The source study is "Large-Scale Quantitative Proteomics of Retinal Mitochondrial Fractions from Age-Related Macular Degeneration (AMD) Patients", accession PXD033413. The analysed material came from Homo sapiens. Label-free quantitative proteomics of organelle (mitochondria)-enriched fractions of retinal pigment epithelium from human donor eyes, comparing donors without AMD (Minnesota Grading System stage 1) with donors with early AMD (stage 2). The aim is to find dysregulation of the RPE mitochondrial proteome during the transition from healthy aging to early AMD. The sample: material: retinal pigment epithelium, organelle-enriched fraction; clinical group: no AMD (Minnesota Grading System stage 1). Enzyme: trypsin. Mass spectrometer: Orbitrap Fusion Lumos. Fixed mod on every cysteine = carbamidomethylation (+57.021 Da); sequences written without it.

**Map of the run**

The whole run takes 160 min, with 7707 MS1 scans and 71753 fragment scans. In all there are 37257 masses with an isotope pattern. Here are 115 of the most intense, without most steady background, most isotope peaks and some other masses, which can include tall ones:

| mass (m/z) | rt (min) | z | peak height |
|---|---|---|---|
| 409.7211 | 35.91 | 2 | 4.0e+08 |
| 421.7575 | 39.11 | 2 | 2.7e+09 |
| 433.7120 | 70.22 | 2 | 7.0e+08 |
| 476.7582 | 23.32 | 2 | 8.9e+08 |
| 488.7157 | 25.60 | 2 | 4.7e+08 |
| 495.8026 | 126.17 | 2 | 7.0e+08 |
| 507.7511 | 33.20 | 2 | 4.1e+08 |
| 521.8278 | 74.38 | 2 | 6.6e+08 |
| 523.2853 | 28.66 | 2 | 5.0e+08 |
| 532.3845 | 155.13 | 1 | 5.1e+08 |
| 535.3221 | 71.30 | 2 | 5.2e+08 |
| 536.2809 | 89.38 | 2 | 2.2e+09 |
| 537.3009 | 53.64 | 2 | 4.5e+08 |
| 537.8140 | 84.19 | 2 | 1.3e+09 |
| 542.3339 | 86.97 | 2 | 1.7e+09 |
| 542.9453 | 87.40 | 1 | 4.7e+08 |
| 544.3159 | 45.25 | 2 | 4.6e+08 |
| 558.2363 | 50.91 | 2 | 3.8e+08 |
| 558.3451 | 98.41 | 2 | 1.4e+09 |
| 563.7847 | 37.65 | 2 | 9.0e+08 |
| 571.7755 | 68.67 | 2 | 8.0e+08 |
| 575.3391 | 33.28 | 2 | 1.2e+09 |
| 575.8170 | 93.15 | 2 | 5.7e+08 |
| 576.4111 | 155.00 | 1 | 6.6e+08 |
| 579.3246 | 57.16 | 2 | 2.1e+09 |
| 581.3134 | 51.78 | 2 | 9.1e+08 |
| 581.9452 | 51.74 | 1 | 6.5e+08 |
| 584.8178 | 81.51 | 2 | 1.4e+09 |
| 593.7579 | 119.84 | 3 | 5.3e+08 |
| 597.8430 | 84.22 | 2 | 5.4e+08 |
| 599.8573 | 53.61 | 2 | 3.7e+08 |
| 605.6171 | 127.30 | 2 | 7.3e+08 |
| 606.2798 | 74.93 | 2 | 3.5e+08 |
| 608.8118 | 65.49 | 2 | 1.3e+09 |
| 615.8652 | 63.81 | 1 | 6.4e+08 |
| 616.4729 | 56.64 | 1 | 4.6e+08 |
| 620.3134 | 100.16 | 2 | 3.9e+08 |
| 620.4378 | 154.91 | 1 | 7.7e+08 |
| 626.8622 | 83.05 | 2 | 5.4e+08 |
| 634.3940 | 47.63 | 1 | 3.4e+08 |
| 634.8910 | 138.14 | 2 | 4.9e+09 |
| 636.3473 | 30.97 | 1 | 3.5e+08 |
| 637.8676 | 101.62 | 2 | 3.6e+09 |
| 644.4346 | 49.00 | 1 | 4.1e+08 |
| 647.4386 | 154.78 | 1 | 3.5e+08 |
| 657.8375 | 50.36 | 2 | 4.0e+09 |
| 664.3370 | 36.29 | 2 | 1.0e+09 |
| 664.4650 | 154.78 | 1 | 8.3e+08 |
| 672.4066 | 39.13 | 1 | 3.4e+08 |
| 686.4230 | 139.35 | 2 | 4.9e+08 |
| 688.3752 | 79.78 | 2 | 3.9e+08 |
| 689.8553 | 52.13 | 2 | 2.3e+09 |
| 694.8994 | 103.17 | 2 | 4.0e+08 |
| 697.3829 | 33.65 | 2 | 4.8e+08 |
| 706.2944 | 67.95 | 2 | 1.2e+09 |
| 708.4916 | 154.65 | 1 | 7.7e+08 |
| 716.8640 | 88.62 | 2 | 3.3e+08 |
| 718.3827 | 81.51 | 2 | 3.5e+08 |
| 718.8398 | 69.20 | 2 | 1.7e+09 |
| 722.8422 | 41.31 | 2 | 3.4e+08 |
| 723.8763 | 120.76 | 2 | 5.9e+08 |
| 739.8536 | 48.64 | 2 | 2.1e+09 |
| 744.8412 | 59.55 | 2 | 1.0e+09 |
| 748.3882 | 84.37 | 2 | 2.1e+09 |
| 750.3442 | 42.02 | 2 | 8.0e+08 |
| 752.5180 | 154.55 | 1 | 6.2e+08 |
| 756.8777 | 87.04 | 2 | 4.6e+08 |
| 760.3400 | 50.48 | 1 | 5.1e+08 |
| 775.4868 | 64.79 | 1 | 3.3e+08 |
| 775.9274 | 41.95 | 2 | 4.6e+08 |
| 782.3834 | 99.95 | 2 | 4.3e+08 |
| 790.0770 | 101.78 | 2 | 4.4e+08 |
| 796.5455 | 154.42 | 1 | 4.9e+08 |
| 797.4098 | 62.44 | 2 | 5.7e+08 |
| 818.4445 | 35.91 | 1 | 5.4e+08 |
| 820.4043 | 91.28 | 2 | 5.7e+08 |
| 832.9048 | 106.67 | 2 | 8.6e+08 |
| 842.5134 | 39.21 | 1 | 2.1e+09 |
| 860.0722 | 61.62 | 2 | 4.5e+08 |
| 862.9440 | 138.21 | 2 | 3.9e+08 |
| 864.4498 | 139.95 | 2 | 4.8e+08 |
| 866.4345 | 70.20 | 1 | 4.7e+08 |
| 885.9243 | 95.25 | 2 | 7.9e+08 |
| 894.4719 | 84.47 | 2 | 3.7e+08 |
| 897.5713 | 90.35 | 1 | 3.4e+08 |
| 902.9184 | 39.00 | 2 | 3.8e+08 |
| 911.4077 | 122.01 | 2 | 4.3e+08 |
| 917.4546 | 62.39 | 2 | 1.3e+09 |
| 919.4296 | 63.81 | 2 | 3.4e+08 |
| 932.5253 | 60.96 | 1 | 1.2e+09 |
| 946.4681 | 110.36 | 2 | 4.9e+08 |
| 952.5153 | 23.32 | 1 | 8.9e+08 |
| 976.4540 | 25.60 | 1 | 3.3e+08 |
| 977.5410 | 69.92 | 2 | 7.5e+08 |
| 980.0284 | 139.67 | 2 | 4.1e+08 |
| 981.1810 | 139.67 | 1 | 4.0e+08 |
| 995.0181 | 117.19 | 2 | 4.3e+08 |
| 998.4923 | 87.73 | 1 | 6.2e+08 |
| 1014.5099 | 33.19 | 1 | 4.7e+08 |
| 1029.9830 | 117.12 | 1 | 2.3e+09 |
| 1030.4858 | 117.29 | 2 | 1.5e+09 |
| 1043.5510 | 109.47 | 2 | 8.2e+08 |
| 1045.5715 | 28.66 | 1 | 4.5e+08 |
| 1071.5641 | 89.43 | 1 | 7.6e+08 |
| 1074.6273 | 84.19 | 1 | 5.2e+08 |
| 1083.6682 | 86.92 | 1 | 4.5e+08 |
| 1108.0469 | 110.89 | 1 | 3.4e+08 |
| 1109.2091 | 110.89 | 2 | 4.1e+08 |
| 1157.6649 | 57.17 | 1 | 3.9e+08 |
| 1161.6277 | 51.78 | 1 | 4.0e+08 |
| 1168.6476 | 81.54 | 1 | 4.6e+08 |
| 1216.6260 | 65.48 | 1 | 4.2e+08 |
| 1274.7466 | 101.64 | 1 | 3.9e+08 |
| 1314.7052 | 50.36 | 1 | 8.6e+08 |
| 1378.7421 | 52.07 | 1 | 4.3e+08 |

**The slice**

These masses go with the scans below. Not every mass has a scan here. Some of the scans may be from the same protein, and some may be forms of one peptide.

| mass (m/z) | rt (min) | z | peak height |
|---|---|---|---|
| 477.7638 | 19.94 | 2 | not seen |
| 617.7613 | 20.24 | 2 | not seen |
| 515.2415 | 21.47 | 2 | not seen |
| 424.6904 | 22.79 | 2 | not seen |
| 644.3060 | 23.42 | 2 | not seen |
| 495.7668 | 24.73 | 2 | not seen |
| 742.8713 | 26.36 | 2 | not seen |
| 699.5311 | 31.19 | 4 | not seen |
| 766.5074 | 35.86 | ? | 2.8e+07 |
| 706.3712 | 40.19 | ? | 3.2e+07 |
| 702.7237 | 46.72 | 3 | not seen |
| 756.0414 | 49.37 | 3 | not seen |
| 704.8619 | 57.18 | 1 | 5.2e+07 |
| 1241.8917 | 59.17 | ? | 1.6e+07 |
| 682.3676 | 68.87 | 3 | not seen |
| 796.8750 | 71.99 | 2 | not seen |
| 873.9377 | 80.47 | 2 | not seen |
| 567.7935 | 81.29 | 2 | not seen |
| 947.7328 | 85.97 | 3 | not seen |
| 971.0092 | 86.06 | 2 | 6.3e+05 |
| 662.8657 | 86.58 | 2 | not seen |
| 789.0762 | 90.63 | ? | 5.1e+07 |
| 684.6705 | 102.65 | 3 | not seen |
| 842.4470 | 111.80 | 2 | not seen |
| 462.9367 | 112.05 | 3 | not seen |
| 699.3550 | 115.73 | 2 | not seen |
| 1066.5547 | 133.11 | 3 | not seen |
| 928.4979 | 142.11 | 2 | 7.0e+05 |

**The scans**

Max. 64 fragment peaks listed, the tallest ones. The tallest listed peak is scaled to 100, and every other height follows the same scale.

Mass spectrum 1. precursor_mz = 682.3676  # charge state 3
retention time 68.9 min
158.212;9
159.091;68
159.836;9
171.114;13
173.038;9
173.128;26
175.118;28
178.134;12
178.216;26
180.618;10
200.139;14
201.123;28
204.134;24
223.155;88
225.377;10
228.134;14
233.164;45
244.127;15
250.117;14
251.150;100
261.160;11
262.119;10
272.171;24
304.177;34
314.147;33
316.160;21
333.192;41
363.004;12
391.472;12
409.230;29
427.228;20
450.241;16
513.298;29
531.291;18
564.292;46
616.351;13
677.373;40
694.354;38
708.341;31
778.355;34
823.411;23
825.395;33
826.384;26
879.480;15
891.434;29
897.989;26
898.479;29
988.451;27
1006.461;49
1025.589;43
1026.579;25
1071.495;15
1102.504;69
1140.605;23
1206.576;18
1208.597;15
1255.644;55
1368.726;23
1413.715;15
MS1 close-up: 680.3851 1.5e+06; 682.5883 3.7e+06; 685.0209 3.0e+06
Peak annotations:
- y2 +WK, 333.192
- y5 +PSV, 616.351
- y9, 1025.589
- y9++, 513.298
- y11 +DD, 1255.644
- y12 +I, 1368.726
- b2 +HL, 251.150
- b4 +AQ, 450.241
- b5 +N, 564.292
- b6 +L, 677.373
- b3-H2O, 304.177
- a2, 223.155
- internal NL-CO, 200.139
- internal NL, 228.134
- internal AQN, 314.147
- internal LAQN, 427.228
- Imm-W, 159.091
Match: HLAQNLIDDGPVRPSVWK 99%

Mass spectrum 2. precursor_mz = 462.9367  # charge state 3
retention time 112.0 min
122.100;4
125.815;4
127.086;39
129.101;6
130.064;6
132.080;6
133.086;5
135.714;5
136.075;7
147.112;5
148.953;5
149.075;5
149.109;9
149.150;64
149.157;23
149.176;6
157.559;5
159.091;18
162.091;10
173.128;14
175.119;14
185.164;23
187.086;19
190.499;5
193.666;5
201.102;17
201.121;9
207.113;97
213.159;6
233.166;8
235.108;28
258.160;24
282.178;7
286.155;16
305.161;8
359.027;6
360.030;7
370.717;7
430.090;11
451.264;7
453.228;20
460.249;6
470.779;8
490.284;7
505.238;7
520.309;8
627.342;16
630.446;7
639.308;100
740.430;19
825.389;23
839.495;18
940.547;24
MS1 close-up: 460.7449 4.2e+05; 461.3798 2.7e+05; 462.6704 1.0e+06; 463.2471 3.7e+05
Peak annotations:
- y1 +K, 147.112
- y4 +TLE, 490.284
- y5 +H, 627.342
- y6 +I, 740.430
- y6++, 370.717
- y7 +V, 839.495
- y8 +T, 940.547
- y8++, 470.779
- y9++ +V, 520.309
- b2 +SF, 235.108
- y1-H2O, 129.101
- a2, 207.113
- internal TVIH, 451.264
Match: SFLVTVIHTLEK 99%

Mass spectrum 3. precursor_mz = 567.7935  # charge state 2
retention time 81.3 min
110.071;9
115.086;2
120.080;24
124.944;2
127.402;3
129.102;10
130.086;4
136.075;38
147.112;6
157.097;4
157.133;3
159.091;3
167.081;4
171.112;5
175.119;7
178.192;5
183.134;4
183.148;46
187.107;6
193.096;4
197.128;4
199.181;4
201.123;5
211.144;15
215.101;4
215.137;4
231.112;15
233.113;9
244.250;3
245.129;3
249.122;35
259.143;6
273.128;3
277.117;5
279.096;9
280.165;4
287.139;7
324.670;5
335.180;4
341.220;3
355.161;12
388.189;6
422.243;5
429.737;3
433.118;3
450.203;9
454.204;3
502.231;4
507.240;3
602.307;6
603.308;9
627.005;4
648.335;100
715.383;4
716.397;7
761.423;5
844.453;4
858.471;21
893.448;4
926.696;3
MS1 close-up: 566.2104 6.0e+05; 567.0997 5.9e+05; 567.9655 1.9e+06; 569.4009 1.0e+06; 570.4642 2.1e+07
Peak annotations:
- y1 +K, 147.112
- y3 +QF, 422.243
- y5 +PE, 648.335
- y5++, 324.670
- y6 +I, 761.423
- y7 +P, 858.471
- y7++, 429.737
- b2 +EF, 277.117
- y1-H2O, 129.102
- y1-NH3, 130.086
- a2, 249.122
- internal PEQ, 355.161
- internal PEQF, 502.231
- Imm-F, 120.080
Match: EFPIPEQFK 98%

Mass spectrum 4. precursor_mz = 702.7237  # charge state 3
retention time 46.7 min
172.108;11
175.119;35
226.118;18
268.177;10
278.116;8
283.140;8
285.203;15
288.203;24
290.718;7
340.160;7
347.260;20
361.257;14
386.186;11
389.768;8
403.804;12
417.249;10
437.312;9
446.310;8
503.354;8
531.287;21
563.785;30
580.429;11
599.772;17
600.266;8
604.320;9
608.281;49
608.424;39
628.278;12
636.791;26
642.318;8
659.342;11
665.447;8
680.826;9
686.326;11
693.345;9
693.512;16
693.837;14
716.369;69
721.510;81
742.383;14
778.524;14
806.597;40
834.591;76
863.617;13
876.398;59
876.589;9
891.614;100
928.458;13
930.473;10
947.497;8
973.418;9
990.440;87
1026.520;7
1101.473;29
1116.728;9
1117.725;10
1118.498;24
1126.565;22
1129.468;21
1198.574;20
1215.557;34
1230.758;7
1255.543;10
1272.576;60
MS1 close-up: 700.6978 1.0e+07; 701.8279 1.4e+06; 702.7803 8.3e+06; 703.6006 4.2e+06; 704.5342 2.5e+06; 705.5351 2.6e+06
Peak annotations:
- y1 +R, 175.119
- y2 +L, 288.203
- y3 +E, 417.249
- y4 +N, 531.287
- y5 +Q, 659.342
- y6 +G, 716.369
- y7 +C, 876.398
- y8 +N, 990.440
- y9 +Q, 1118.498
- y10 +P, 1215.557
- y10++, 608.281
- y11 +G, 1272.576
- y11++, 636.791
- b2 +KR, 285.203
- b5 +PII, 608.424
- b6 +L, 721.510
- b6++, 361.257
- b7 +I, 834.591
- b8 +G, 891.614
- b8++, 446.310
- b10 +PQ, 1116.728
- b11 +N, 1230.758
- y5-NH3, 642.318
- y8-NH3, 973.418
- y9-NH3, 1101.473
- y10-NH3++, 599.772
- y11-NH3, 1255.543
- y11-NH3++, 628.278
- b2-NH3, 268.177
- a5, 580.429
- a6, 693.512
- a7, 806.597
- a8, 863.617
- internal PQ, 226.118
- internal GPQ, 283.140
- internal PQN, 340.160
- internal PIIL, 437.312
- b10 isotope, 1117.725
Match: KRPIILIGPQNCGQNELR 99%

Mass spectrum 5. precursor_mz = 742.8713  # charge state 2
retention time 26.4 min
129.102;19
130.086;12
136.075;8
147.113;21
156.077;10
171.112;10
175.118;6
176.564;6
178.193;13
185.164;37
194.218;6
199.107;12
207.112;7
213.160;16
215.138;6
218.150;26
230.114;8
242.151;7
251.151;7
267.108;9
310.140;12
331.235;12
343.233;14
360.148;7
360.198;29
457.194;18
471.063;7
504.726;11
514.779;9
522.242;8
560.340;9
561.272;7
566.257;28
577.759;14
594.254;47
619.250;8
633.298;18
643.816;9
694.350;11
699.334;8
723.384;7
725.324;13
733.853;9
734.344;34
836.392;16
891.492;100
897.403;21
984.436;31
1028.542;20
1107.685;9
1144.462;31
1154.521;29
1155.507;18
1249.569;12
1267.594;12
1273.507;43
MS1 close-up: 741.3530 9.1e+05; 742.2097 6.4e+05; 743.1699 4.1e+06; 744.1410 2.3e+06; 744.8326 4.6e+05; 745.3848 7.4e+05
Peak annotations:
- y1 +K, 147.113
- y2 +A, 218.150
- y3 +I, 331.235
- y5 +TQ, 560.340
- y8 +PAY, 891.492
- y9 +H, 1028.542
- y9++, 514.779
- y11++ +EE, 643.816
- y12++ +T, 694.350
- b2 +PT, 199.107
- b4 +EE, 457.194
- b5 +H, 594.254
- b10, 1154.521
- b10++, 577.759
- b11 +I, 1267.594
- y1-H2O, 129.102
- y1-NH3, 130.086
- b3-H2O, 310.140
- b9-H2O++, 504.726
- a2, 171.112
- a5, 566.257
- internal TQ, 230.114
- internal QI, 242.151
- internal EH, 267.108
- Imm-Y, 136.075
Match: PTEEHPAYTQIAK 99%

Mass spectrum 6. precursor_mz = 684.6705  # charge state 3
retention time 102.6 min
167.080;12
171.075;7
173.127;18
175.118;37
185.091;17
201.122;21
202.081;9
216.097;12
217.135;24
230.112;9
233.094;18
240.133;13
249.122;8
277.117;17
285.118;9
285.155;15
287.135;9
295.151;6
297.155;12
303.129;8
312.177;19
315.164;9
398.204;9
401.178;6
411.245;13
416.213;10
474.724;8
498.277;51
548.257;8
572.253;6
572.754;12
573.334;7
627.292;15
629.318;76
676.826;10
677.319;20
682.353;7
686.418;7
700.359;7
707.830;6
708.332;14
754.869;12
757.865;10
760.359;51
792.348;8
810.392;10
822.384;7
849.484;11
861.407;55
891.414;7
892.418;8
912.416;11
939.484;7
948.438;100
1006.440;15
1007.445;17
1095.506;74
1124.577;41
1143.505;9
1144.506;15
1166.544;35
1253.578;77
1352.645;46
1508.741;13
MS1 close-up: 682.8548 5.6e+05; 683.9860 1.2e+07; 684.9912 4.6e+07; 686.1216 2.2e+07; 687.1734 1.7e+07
Peak annotations:
- y1 +R, 175.118
- y2 +H, 312.177
- y3 +V, 411.245
- y4 +S, 498.277
- y5 +M, 629.318
- y6 +M, 760.359
- y7 +T, 861.407
- y8 +S, 948.438
- y8++, 474.724
- y9 +F, 1095.506
- y9++, 548.257
- y10 +A, 1166.544
- y11 +S, 1253.578
- y11++, 627.292
- y12 +V, 1352.645
- y12++, 676.826
- y14 +GV, 1508.741
- y14++, 754.869
- b2 +LS, 201.122
- b3 +N, 315.164
- b4 +T, 416.213
- b7 +QGV, 700.359
- y2-NH3, 295.151
- y15-NH3++, 810.392
- b3-H2O, 297.155
- b4-H2O, 398.204
- b7-H2O, 682.353
- b10-H2O, 939.484
- a2, 173.127
- internal SN, 202.081
- internal NT, 216.097
- internal TQ, 230.112
- internal TM, 233.094
- internal SNT-H2O, 285.118
- internal QGV, 285.155
- internal TQG, 287.135
- internal SNT, 303.129
- internal NTQG, 401.178
Match: LSNTQGVVSAFSTMMSVHR 99%
Probably co-isolated: EMFEVTGLHDVDQGWMR/3 at m/z 683.98, with y5 677.319, y6 792.348, y7 891.414, y8 1006.440, y9 1143.505

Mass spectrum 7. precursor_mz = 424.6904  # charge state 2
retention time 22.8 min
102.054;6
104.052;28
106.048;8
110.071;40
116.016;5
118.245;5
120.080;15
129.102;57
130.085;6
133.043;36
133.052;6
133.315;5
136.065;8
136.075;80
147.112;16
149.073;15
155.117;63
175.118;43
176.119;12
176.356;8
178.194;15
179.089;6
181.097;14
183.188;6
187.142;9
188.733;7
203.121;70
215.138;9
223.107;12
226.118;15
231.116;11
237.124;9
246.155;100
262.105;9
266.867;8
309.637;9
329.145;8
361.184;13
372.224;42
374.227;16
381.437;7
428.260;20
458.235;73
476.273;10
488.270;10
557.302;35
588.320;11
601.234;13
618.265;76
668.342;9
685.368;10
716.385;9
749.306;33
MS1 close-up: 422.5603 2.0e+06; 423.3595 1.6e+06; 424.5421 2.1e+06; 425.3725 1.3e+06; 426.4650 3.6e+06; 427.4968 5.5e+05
Peak annotations:
- y1 +R, 175.118
- y2 +A, 246.155
- y3 +D, 361.184
- y4 +P, 458.235
- y5 +C, 618.265
- y5++, 309.637
- y6 +M, 749.306
- b2 +VM, 231.116
- y5-NH3, 601.234
- a2, 203.121
- Imm-M, 104.052
- Imm-C(cam), 133.043
- y1 isotope, 176.119
Match: VMCPDAR 99%

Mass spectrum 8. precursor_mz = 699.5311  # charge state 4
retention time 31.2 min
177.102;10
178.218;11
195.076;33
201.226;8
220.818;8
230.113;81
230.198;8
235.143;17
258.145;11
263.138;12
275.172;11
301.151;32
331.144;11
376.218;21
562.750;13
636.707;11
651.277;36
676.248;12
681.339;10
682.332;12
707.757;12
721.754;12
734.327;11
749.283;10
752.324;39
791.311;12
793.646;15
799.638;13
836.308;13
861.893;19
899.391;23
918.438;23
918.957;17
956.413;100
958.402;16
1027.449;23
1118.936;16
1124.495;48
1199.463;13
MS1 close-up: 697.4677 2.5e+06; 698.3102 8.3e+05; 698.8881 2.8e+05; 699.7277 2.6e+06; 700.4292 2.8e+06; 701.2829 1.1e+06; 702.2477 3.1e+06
Peak annotations:
- y2 +QK, 275.172
- y3 +T, 376.218
- y5 +CD, 651.277
- y6 +T, 752.324
- y7 +F, 899.391
- y8 +G, 956.413
- y9 +A, 1027.449
- y10 +P, 1124.495
- y10++, 562.750
- y13++ +HCC, 791.311
- b2 +TQ, 230.113
- b3 +A, 301.151
- b13++, 836.308
- y2-NH3, 258.145
- internal AVC, 331.144
Match: TQAVCCEDHIHCCPAGFTCDTQK 99%

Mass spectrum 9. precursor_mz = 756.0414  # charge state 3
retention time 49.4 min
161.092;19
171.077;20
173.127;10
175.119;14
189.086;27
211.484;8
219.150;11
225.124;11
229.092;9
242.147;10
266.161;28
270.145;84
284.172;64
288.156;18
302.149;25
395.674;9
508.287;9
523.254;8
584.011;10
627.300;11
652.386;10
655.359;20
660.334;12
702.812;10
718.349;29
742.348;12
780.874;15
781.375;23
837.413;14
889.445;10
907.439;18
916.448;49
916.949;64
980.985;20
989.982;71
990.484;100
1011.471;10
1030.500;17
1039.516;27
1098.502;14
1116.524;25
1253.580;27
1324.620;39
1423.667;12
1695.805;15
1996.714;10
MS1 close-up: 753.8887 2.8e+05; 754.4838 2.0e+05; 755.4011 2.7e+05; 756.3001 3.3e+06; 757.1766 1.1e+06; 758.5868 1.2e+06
Peak annotations:
- y2 +HK, 284.172
- y5 +EVD, 627.300
- y6 +D, 742.348
- y10, 1116.524
- y11 +H, 1253.580
- y12 +A, 1324.620
- y13 +V, 1423.667
- y14++ +H, 780.874
- y15++ +L, 837.413
- y17++ +GT, 916.448
- y18++ +F, 989.982
- y19++ +V, 1039.516
- b2 +ST, 189.086
- b3 +V, 288.156
- y2-H2O, 266.161
- y9-H2O, 1011.471
- y10-H2O, 1098.502
- y17-H2O++, 907.439
- y18-H2O++, 980.985
- y19-H2O++, 1030.500
- b2-H2O, 171.077
- b3-H2O, 270.145
- a2, 161.092
- y14++ isotope, 781.375
- y17++ isotope, 916.949
- y18++ isotope, 990.484
Match: STVFGTLHVAHSSSLDEVDHK 99%

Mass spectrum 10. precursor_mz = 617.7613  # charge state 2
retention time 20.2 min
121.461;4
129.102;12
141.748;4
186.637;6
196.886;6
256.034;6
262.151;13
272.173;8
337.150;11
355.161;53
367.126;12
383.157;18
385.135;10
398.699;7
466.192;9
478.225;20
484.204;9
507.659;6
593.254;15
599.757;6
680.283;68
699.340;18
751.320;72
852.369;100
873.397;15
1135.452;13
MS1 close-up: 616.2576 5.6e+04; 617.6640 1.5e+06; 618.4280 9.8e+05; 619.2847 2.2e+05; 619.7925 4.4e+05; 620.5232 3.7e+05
Peak annotations:
- y2 +SR, 262.151
- y4 +SE, 478.225
- y5 +D, 593.254
- y6 +S, 680.283
- y7 +A, 751.320
- y8 +T, 852.369
- y11 +D[Dehydrated]GE, 1135.452
- b4, 383.157
- b5 +T, 484.204
- b5-H2O, 466.192
- a4, 355.161
- internal D[Dehydrated]GET, 385.135
Match: VD[Dehydrated]GETASDSESR 70% / VDGE[Dehydrated]TASDSESR 20%

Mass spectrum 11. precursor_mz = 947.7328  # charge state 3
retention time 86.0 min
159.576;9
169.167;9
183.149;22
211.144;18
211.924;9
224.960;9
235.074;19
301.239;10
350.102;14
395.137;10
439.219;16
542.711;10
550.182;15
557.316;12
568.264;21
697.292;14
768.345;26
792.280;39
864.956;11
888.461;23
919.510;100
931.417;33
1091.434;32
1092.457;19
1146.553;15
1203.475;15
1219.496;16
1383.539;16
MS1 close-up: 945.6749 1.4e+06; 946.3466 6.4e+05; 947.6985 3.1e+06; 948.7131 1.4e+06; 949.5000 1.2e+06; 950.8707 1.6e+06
Peak annotations:
- y3 +YEK, 439.219
- y4 +E, 568.264
- y6 +AE, 768.345
- y7 +Y, 931.417
- y8 +C, 1091.434
- y9 +Q, 1219.496
- b2 +SM[Oxidation], 235.074
- b3 +D, 350.102
- b5 +EA, 550.182
- b7 +NQ, 792.280
- internal PL-CO, 183.149
- internal PL, 211.144
- internal CYA, 395.137
Match: SM[Oxidation]DEANQPLLTDQYQCYAEEYEK 99%

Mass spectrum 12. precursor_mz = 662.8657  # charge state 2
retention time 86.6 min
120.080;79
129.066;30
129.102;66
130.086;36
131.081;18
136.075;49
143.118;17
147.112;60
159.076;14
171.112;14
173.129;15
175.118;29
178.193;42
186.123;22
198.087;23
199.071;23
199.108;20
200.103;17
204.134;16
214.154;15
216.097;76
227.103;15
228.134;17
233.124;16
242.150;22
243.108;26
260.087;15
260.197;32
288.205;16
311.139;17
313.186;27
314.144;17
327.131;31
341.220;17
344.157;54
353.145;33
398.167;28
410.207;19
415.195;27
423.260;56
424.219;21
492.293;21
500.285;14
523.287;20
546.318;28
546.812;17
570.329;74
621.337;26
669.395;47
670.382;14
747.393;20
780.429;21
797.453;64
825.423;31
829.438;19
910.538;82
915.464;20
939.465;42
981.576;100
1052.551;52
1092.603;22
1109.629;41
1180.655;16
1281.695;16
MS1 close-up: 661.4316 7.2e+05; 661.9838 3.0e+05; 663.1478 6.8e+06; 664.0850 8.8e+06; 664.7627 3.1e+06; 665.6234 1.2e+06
Peak annotations:
- y1 +K, 147.112
- y2 +I, 260.197
- y3 +Y, 423.260
- y4 +F, 570.329
- y5 +V, 669.395
- y6 +Q, 797.453
- y7 +L, 910.538
- y8 +A, 981.576
- y9 +Q, 1109.629
- b2 +TN, 216.097
- b3 +Q, 344.157
- b4 +A, 415.195
- y1-H2O, 129.102
- y1-NH3, 130.086
- y6-NH3, 780.429
- y9-NH3, 1092.603
- y9-NH3++, 546.812
- b2-H2O, 198.087
- b2-NH3, 199.071
- b3-NH3, 327.131
- b4-NH3, 398.167
- internal QA, 200.103
- internal LQ-CO, 214.154
- internal QV, 228.134
- internal LQ, 242.150
- internal NQ, 243.108
- internal FY, 311.139
- internal QAL, 313.186
- internal NQA, 314.144
- internal LQV, 341.220
- internal VFY, 410.207
- internal VFYI, 523.287
- Imm-F, 120.080
- Imm-Y, 136.075
Match: TNQALQVFYIK 99%

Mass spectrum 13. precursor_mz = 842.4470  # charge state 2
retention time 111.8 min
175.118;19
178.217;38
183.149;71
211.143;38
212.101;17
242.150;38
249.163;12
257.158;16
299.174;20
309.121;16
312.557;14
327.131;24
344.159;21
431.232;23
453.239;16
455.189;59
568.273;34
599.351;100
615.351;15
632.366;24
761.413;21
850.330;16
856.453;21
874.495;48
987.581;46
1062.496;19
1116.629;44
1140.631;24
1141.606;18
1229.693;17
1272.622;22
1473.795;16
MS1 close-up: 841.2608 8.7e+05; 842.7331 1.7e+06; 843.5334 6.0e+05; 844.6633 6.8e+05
Peak annotations:
- y5, 632.366
- y6 +E, 761.413
- y7 +L, 874.495
- y8 +L, 987.581
- y9 +E, 1116.629
- y10 +L, 1229.693
- y10++, 615.351
- b3 +[Gln->pyro-Glu]-QSQ, 327.131
- b4 +Q, 455.189
- b5 +L, 568.273
- b3-H2O, 309.121
Match: [Gln->pyro-Glu]-QSQQLELLESELRK 99%

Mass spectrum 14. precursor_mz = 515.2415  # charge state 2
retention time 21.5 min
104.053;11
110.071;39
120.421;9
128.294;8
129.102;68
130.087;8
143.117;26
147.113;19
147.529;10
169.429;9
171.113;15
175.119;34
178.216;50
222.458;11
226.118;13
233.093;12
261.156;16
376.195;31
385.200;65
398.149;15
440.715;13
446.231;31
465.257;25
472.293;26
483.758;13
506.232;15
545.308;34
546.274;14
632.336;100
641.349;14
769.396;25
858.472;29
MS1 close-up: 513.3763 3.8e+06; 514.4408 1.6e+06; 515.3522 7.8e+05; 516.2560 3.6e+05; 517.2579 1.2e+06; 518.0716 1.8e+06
Peak annotations:
- y1 +R, 175.119
- y4 +AAE, 446.231
- y5 +V, 545.308
- y6 +S, 632.336
- y7 +H, 769.396
- y7++, 385.200
- b3 +MEH, 398.149
- y7-H2O++, 376.195
- y8-H2O++, 440.715
- a2, 233.093
- prec-H2O++, 506.232
- internal VA-CO, 143.117
- internal VA, 171.113
- Imm-M, 104.053
- Imm-H, 110.071
Match: MEHSVAAER 99%

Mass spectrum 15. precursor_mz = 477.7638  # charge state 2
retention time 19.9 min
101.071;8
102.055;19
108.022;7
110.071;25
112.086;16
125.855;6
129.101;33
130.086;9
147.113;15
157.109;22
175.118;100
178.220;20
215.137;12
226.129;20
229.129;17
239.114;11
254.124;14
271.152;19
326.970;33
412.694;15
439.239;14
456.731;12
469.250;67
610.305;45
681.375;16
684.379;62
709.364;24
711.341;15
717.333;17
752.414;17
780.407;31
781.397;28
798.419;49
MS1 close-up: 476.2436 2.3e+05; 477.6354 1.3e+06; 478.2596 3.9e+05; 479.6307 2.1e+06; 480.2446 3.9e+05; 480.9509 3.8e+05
Peak annotations:
- y1 +R, 175.118
- y7, 684.379
- y8 +N, 798.419
- b2 +RN, 271.152
- b4 +PA, 439.239
- b6 +GN, 610.305
- b7 +V, 709.364
- b8 +A, 780.407
- y1-H2O, 157.109
- y2-NH3, 229.129
- y8-NH3, 781.397
- b2-NH3, 254.124
- a7, 681.375
- a8, 752.414
- prec-NH3++, 469.250
- Imm-R-NH3, 112.086
Match: RNPAGNVAR 99%

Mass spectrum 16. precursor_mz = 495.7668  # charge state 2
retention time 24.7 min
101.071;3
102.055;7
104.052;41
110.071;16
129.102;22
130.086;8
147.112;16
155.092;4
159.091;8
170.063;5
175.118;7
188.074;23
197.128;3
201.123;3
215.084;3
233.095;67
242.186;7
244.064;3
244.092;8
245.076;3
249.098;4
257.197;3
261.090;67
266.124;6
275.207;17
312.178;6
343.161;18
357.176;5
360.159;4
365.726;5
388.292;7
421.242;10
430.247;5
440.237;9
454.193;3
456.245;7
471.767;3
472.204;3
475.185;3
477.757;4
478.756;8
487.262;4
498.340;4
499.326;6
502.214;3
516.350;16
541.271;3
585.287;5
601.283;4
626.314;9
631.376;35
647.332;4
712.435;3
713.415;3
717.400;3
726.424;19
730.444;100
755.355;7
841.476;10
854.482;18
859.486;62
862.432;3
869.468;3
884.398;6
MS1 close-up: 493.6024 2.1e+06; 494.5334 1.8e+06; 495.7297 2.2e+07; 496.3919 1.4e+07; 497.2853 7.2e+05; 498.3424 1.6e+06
Peak annotations:
- y1 +K, 147.112
- y2 +K, 275.207
- y3 +L, 388.292
- y4 +Q, 516.350
- y5 +D, 631.376
- y6 +V, 730.444
- y6++, 365.726
- y7 +E, 859.486
- y7++, 430.247
- b2 +ME, 261.090
- b3 +V, 360.159
- b4 +D, 475.185
- y1-H2O, 129.102
- y1-NH3, 130.086
- y2-H2O, 257.197
- y4-H2O, 498.340
- y4-NH3, 499.326
- y6-H2O, 712.435
- y6-NH3, 713.415
- y7-H2O, 841.476
- y7-H2O++, 421.242
- a2, 233.095
- internal LK, 242.186
- internal DQ, 244.092
- internal VDQ, 343.161
- internal DQL, 357.176
- internal VDQL, 456.245
- internal EVDQ, 472.204
- Imm-Q, 101.071
- Imm-E, 102.055
- Imm-M, 104.052
Match: MEVDQLKK 99%
Probably co-isolated: KEDEVEEWQHR/3 at m/z 495.56, with y1 175.118, y2 312.178, y3 440.237, b4 502.214, b5 601.283, y4 626.314, y5 755.355, y6 884.398

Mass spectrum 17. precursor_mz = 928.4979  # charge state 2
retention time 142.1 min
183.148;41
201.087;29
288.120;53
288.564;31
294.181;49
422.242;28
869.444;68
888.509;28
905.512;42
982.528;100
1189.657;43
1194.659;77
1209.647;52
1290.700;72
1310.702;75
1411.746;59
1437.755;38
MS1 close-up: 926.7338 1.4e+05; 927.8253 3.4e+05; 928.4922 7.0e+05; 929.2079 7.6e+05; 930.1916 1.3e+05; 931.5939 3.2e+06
Peak annotations:
- y8, 869.444
- y9 +I, 982.528
- y11 +NL, 1209.647
- y12 +T, 1310.702
- y13 +T, 1411.746
Match: FSPLTTNLIN[Ammonia-loss]LLAENGR 20% / FSPLTTNLINLLAEN[Ammonia-loss]GR 20%

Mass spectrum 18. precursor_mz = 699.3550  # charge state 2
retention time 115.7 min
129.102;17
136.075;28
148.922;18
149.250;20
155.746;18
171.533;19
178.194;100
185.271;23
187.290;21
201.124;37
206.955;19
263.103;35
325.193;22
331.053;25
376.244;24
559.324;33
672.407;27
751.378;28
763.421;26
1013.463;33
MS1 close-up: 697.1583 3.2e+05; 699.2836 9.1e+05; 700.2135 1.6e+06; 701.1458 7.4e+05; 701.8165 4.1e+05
Peak annotations:
- y5, 559.324
- b2 +DF, 263.103
- y1-H2O, 129.102
- Imm-Y, 136.075
Match: DFYNSIVNVAQK 60%

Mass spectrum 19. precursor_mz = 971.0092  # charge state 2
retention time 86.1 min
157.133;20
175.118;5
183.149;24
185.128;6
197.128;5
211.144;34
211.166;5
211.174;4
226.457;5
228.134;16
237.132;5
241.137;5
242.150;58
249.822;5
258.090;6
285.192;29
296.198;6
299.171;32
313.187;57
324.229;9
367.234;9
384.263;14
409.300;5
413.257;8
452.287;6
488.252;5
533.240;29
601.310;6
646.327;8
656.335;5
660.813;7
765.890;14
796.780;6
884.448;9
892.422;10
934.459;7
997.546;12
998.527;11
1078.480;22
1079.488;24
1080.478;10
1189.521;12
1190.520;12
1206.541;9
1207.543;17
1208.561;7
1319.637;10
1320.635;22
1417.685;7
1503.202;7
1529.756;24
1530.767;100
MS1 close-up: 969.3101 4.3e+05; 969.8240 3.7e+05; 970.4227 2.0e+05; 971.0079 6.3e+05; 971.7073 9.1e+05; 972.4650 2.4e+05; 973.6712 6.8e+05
Peak annotations: none made
Match: unassigned

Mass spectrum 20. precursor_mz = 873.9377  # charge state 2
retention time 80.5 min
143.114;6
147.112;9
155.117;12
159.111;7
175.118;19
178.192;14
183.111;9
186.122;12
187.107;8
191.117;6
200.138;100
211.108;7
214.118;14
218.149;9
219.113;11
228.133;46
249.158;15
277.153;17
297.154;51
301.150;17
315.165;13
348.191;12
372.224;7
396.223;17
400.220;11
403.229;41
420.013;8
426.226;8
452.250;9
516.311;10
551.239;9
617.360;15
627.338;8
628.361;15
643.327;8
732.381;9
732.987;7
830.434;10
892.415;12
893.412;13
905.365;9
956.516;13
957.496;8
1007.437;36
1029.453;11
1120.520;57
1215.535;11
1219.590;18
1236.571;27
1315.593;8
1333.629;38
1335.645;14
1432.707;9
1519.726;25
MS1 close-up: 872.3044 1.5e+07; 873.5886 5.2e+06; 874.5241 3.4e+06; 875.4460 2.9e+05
Peak annotations:
- y1 +K, 147.112
- y2 +A, 218.149
- y4 +GQ, 403.229
- y5 +I, 516.311
- y6 +T, 617.360
- y7 +D, 732.381
- y8 +C, 892.415
- y9 +D, 1007.437
- y10 +L, 1120.520
- y11 +V, 1219.590
- y12 +N, 1333.629
- y13 +V, 1432.707
- y14 +S, 1519.726
- b2 +NI, 228.133
- b3 +S, 315.165
- b6 +VNV, 627.338
- b2-NH3, 211.108
- b3-H2O, 297.154
- b4-H2O, 396.223
- a2, 200.138
- internal SV-CO, 159.111
- internal VN-CO, 186.122
- internal SV, 187.107
- internal VN, 214.118
- internal SVN, 301.150
- y8 isotope, 893.412
Match: NISVNVLDCDTIGQAK 99%

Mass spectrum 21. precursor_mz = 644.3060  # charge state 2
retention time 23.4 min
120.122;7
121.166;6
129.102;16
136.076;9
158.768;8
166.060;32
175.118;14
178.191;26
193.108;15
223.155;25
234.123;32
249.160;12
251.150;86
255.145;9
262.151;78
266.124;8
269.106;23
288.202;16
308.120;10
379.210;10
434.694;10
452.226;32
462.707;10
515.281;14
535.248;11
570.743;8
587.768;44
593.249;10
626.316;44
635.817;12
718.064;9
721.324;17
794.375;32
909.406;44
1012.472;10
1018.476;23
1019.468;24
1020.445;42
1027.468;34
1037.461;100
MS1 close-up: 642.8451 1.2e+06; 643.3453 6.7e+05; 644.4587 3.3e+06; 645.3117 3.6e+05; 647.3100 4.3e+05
Peak annotations:
- y1 +R, 175.118
- y3 +YN, 452.226
- y6 +IND, 794.375
- y7 +D, 909.406
- y8 +Q, 1037.461
- y9++ +H, 587.768
- b2 +LH, 251.150
- b3 +Q, 379.210
- y8-H2O, 1019.468
- y8-NH3, 1020.445
- a2, 223.155
- internal HQ, 266.124
- Imm-Y, 136.076
Match: LHQDINDYNR 99%

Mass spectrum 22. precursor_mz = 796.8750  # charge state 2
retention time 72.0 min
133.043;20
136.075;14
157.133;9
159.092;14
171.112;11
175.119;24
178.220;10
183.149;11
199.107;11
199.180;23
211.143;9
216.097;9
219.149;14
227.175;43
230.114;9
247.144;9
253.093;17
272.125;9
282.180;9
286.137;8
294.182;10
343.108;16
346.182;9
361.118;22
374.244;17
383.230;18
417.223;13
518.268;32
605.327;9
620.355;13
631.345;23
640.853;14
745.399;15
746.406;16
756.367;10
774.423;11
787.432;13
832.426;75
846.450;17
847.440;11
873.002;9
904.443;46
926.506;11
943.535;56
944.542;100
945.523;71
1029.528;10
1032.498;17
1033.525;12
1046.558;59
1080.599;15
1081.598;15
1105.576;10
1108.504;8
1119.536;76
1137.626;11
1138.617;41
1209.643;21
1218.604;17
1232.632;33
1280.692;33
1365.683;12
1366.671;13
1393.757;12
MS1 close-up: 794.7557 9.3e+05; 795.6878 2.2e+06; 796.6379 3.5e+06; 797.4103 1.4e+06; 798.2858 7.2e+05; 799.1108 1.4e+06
Peak annotations:
- y1 +R, 175.119
- y3 +GN, 346.182
- y4 +A, 417.223
- y5 +T, 518.268
- y6 +I, 631.345
- y7 +N, 745.399
- y8 +S, 832.426
- y9 +I, 945.523
- y10 +T, 1046.558
- y11 +W, 1232.632
- b3 +EAC, 361.118
- y10-NH3, 1029.528
- b3-H2O, 343.108
- internal TAG, 230.114
- Imm-C(cam), 133.043
- Imm-W, 159.092
Match: EACWTISNITAGNR 99%
Probably co-isolated: ILFVSQGSEIASQGR/2 at m/z 796.42, with b2 227.175, b3 374.244, y9 904.443, y11 1119.536, y12 1218.604, y13 1365.683

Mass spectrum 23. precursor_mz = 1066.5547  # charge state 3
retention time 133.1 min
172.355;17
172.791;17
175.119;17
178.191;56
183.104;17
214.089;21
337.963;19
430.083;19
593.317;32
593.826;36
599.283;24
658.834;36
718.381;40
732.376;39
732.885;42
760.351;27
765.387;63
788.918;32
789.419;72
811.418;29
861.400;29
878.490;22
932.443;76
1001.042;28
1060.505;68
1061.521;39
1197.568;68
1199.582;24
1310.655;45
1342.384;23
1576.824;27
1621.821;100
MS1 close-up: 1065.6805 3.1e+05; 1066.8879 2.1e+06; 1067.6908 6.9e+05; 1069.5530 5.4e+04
Peak annotations:
- y1 +R, 175.119
- y6, 760.351
- y7 +T, 861.400
- y8 +A, 932.443
- y9 +Q, 1060.505
- y10 +H, 1197.568
- y10++, 599.283
- y11 +L, 1310.655
- y14 +PTL, 1621.821
- y14++, 811.418
- b7, 765.387
- b8 +L, 878.490
- b11++ +HLG, 593.317
- b12++ +M, 658.834
- b13++ +F, 732.376
- b14 +L, 1576.824
- b14++, 788.918
- b18++, 1001.042
Match: GRPEPLDLHLGMFLPTLLHQATAEQQER 90%

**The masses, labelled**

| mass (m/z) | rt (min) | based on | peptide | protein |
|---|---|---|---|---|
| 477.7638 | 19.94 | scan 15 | RNPAGNVAR | TYRP1 |
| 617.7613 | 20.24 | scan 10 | VD[Dehydrated]GETASDSESR (site uncertain) | CDS2 |
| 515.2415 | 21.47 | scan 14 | MEHSVAAER | ACOT11 |
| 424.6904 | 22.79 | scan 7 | VMCPDAR | GRN |
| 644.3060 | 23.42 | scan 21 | LHQDINDYNR | RNF170 |
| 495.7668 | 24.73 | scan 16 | MEVDQLKK | GNGT1 |
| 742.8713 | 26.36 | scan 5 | PTEEHPAYTQIAK | SCAMP1 |
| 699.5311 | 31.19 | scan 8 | TQAVCCEDHIHCCPAGFTCDTQK | GRN |
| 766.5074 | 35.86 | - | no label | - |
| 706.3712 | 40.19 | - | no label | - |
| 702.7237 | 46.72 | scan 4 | KRPIILIGPQNCGQNELR | PALS1 |
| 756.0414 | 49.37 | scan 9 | STVFGTLHVAHSSSLDEVDHK | STIM2 |
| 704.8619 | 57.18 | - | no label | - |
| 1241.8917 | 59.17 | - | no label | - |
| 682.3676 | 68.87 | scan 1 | HLAQNLIDDGPVRPSVWK | TRPM7 |
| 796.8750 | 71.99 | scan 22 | EACWTISNITAGNR | KPNA6 (or a close relative) |
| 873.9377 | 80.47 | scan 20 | NISVNVLDCDTIGQAK | PLXNC1 |
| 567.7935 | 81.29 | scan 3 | EFPIPEQFK | CAP2 |
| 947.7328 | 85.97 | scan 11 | SM[Oxidation]DEANQPLLTDQYQCYAEEYEK | TYRP1 |
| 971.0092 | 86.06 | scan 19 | no label | - |
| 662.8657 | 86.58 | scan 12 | TNQALQVFYIK | PLXNC1 |
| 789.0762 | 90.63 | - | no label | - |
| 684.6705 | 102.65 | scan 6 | LSNTQGVVSAFSTMMSVHR | ATP5PO |
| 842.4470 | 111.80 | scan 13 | [Gln->pyro-Glu]-QSQQLELLESELRK | PLXNC1 |
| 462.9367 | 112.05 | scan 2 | SFLVTVIHTLEK | PLXNC1 |
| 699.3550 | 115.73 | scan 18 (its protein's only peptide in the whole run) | DFYNSIVNVAQK (uncertain) | CLDN8, if the peptide is right (rests on one peptide) |
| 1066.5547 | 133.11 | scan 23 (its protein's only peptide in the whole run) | GRPEPLDLHLGMFLPTLLHQATAEQQER | ACOX1 (or a close relative) (rests on one peptide) |
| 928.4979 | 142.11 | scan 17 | FSPLTTNLIN[Ammonia-loss]LLAENGR (only a guess) | ATP5PO, if the peptide is right |

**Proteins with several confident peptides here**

- Scans 2, 12, 13 and 20: 4 peptides of Plexin-C1 (PLXNC1, O60486). These scans cover residues 655-665, 977-990, 1064-1075 and 1219-1234 of its 1568 residues.
- Scans 7 and 8: 2 peptides of Progranulin (GRN, P28799). These scans cover residues 206-212 and 310-332 of its 593 residues.
- Scans 11 and 15: 2 peptides of 5,6-dihydroxyindole-2-carboxylic acid oxidase (TYRP1, P17643). These scans cover residues 313-321 and 506-528 of its 537 residues.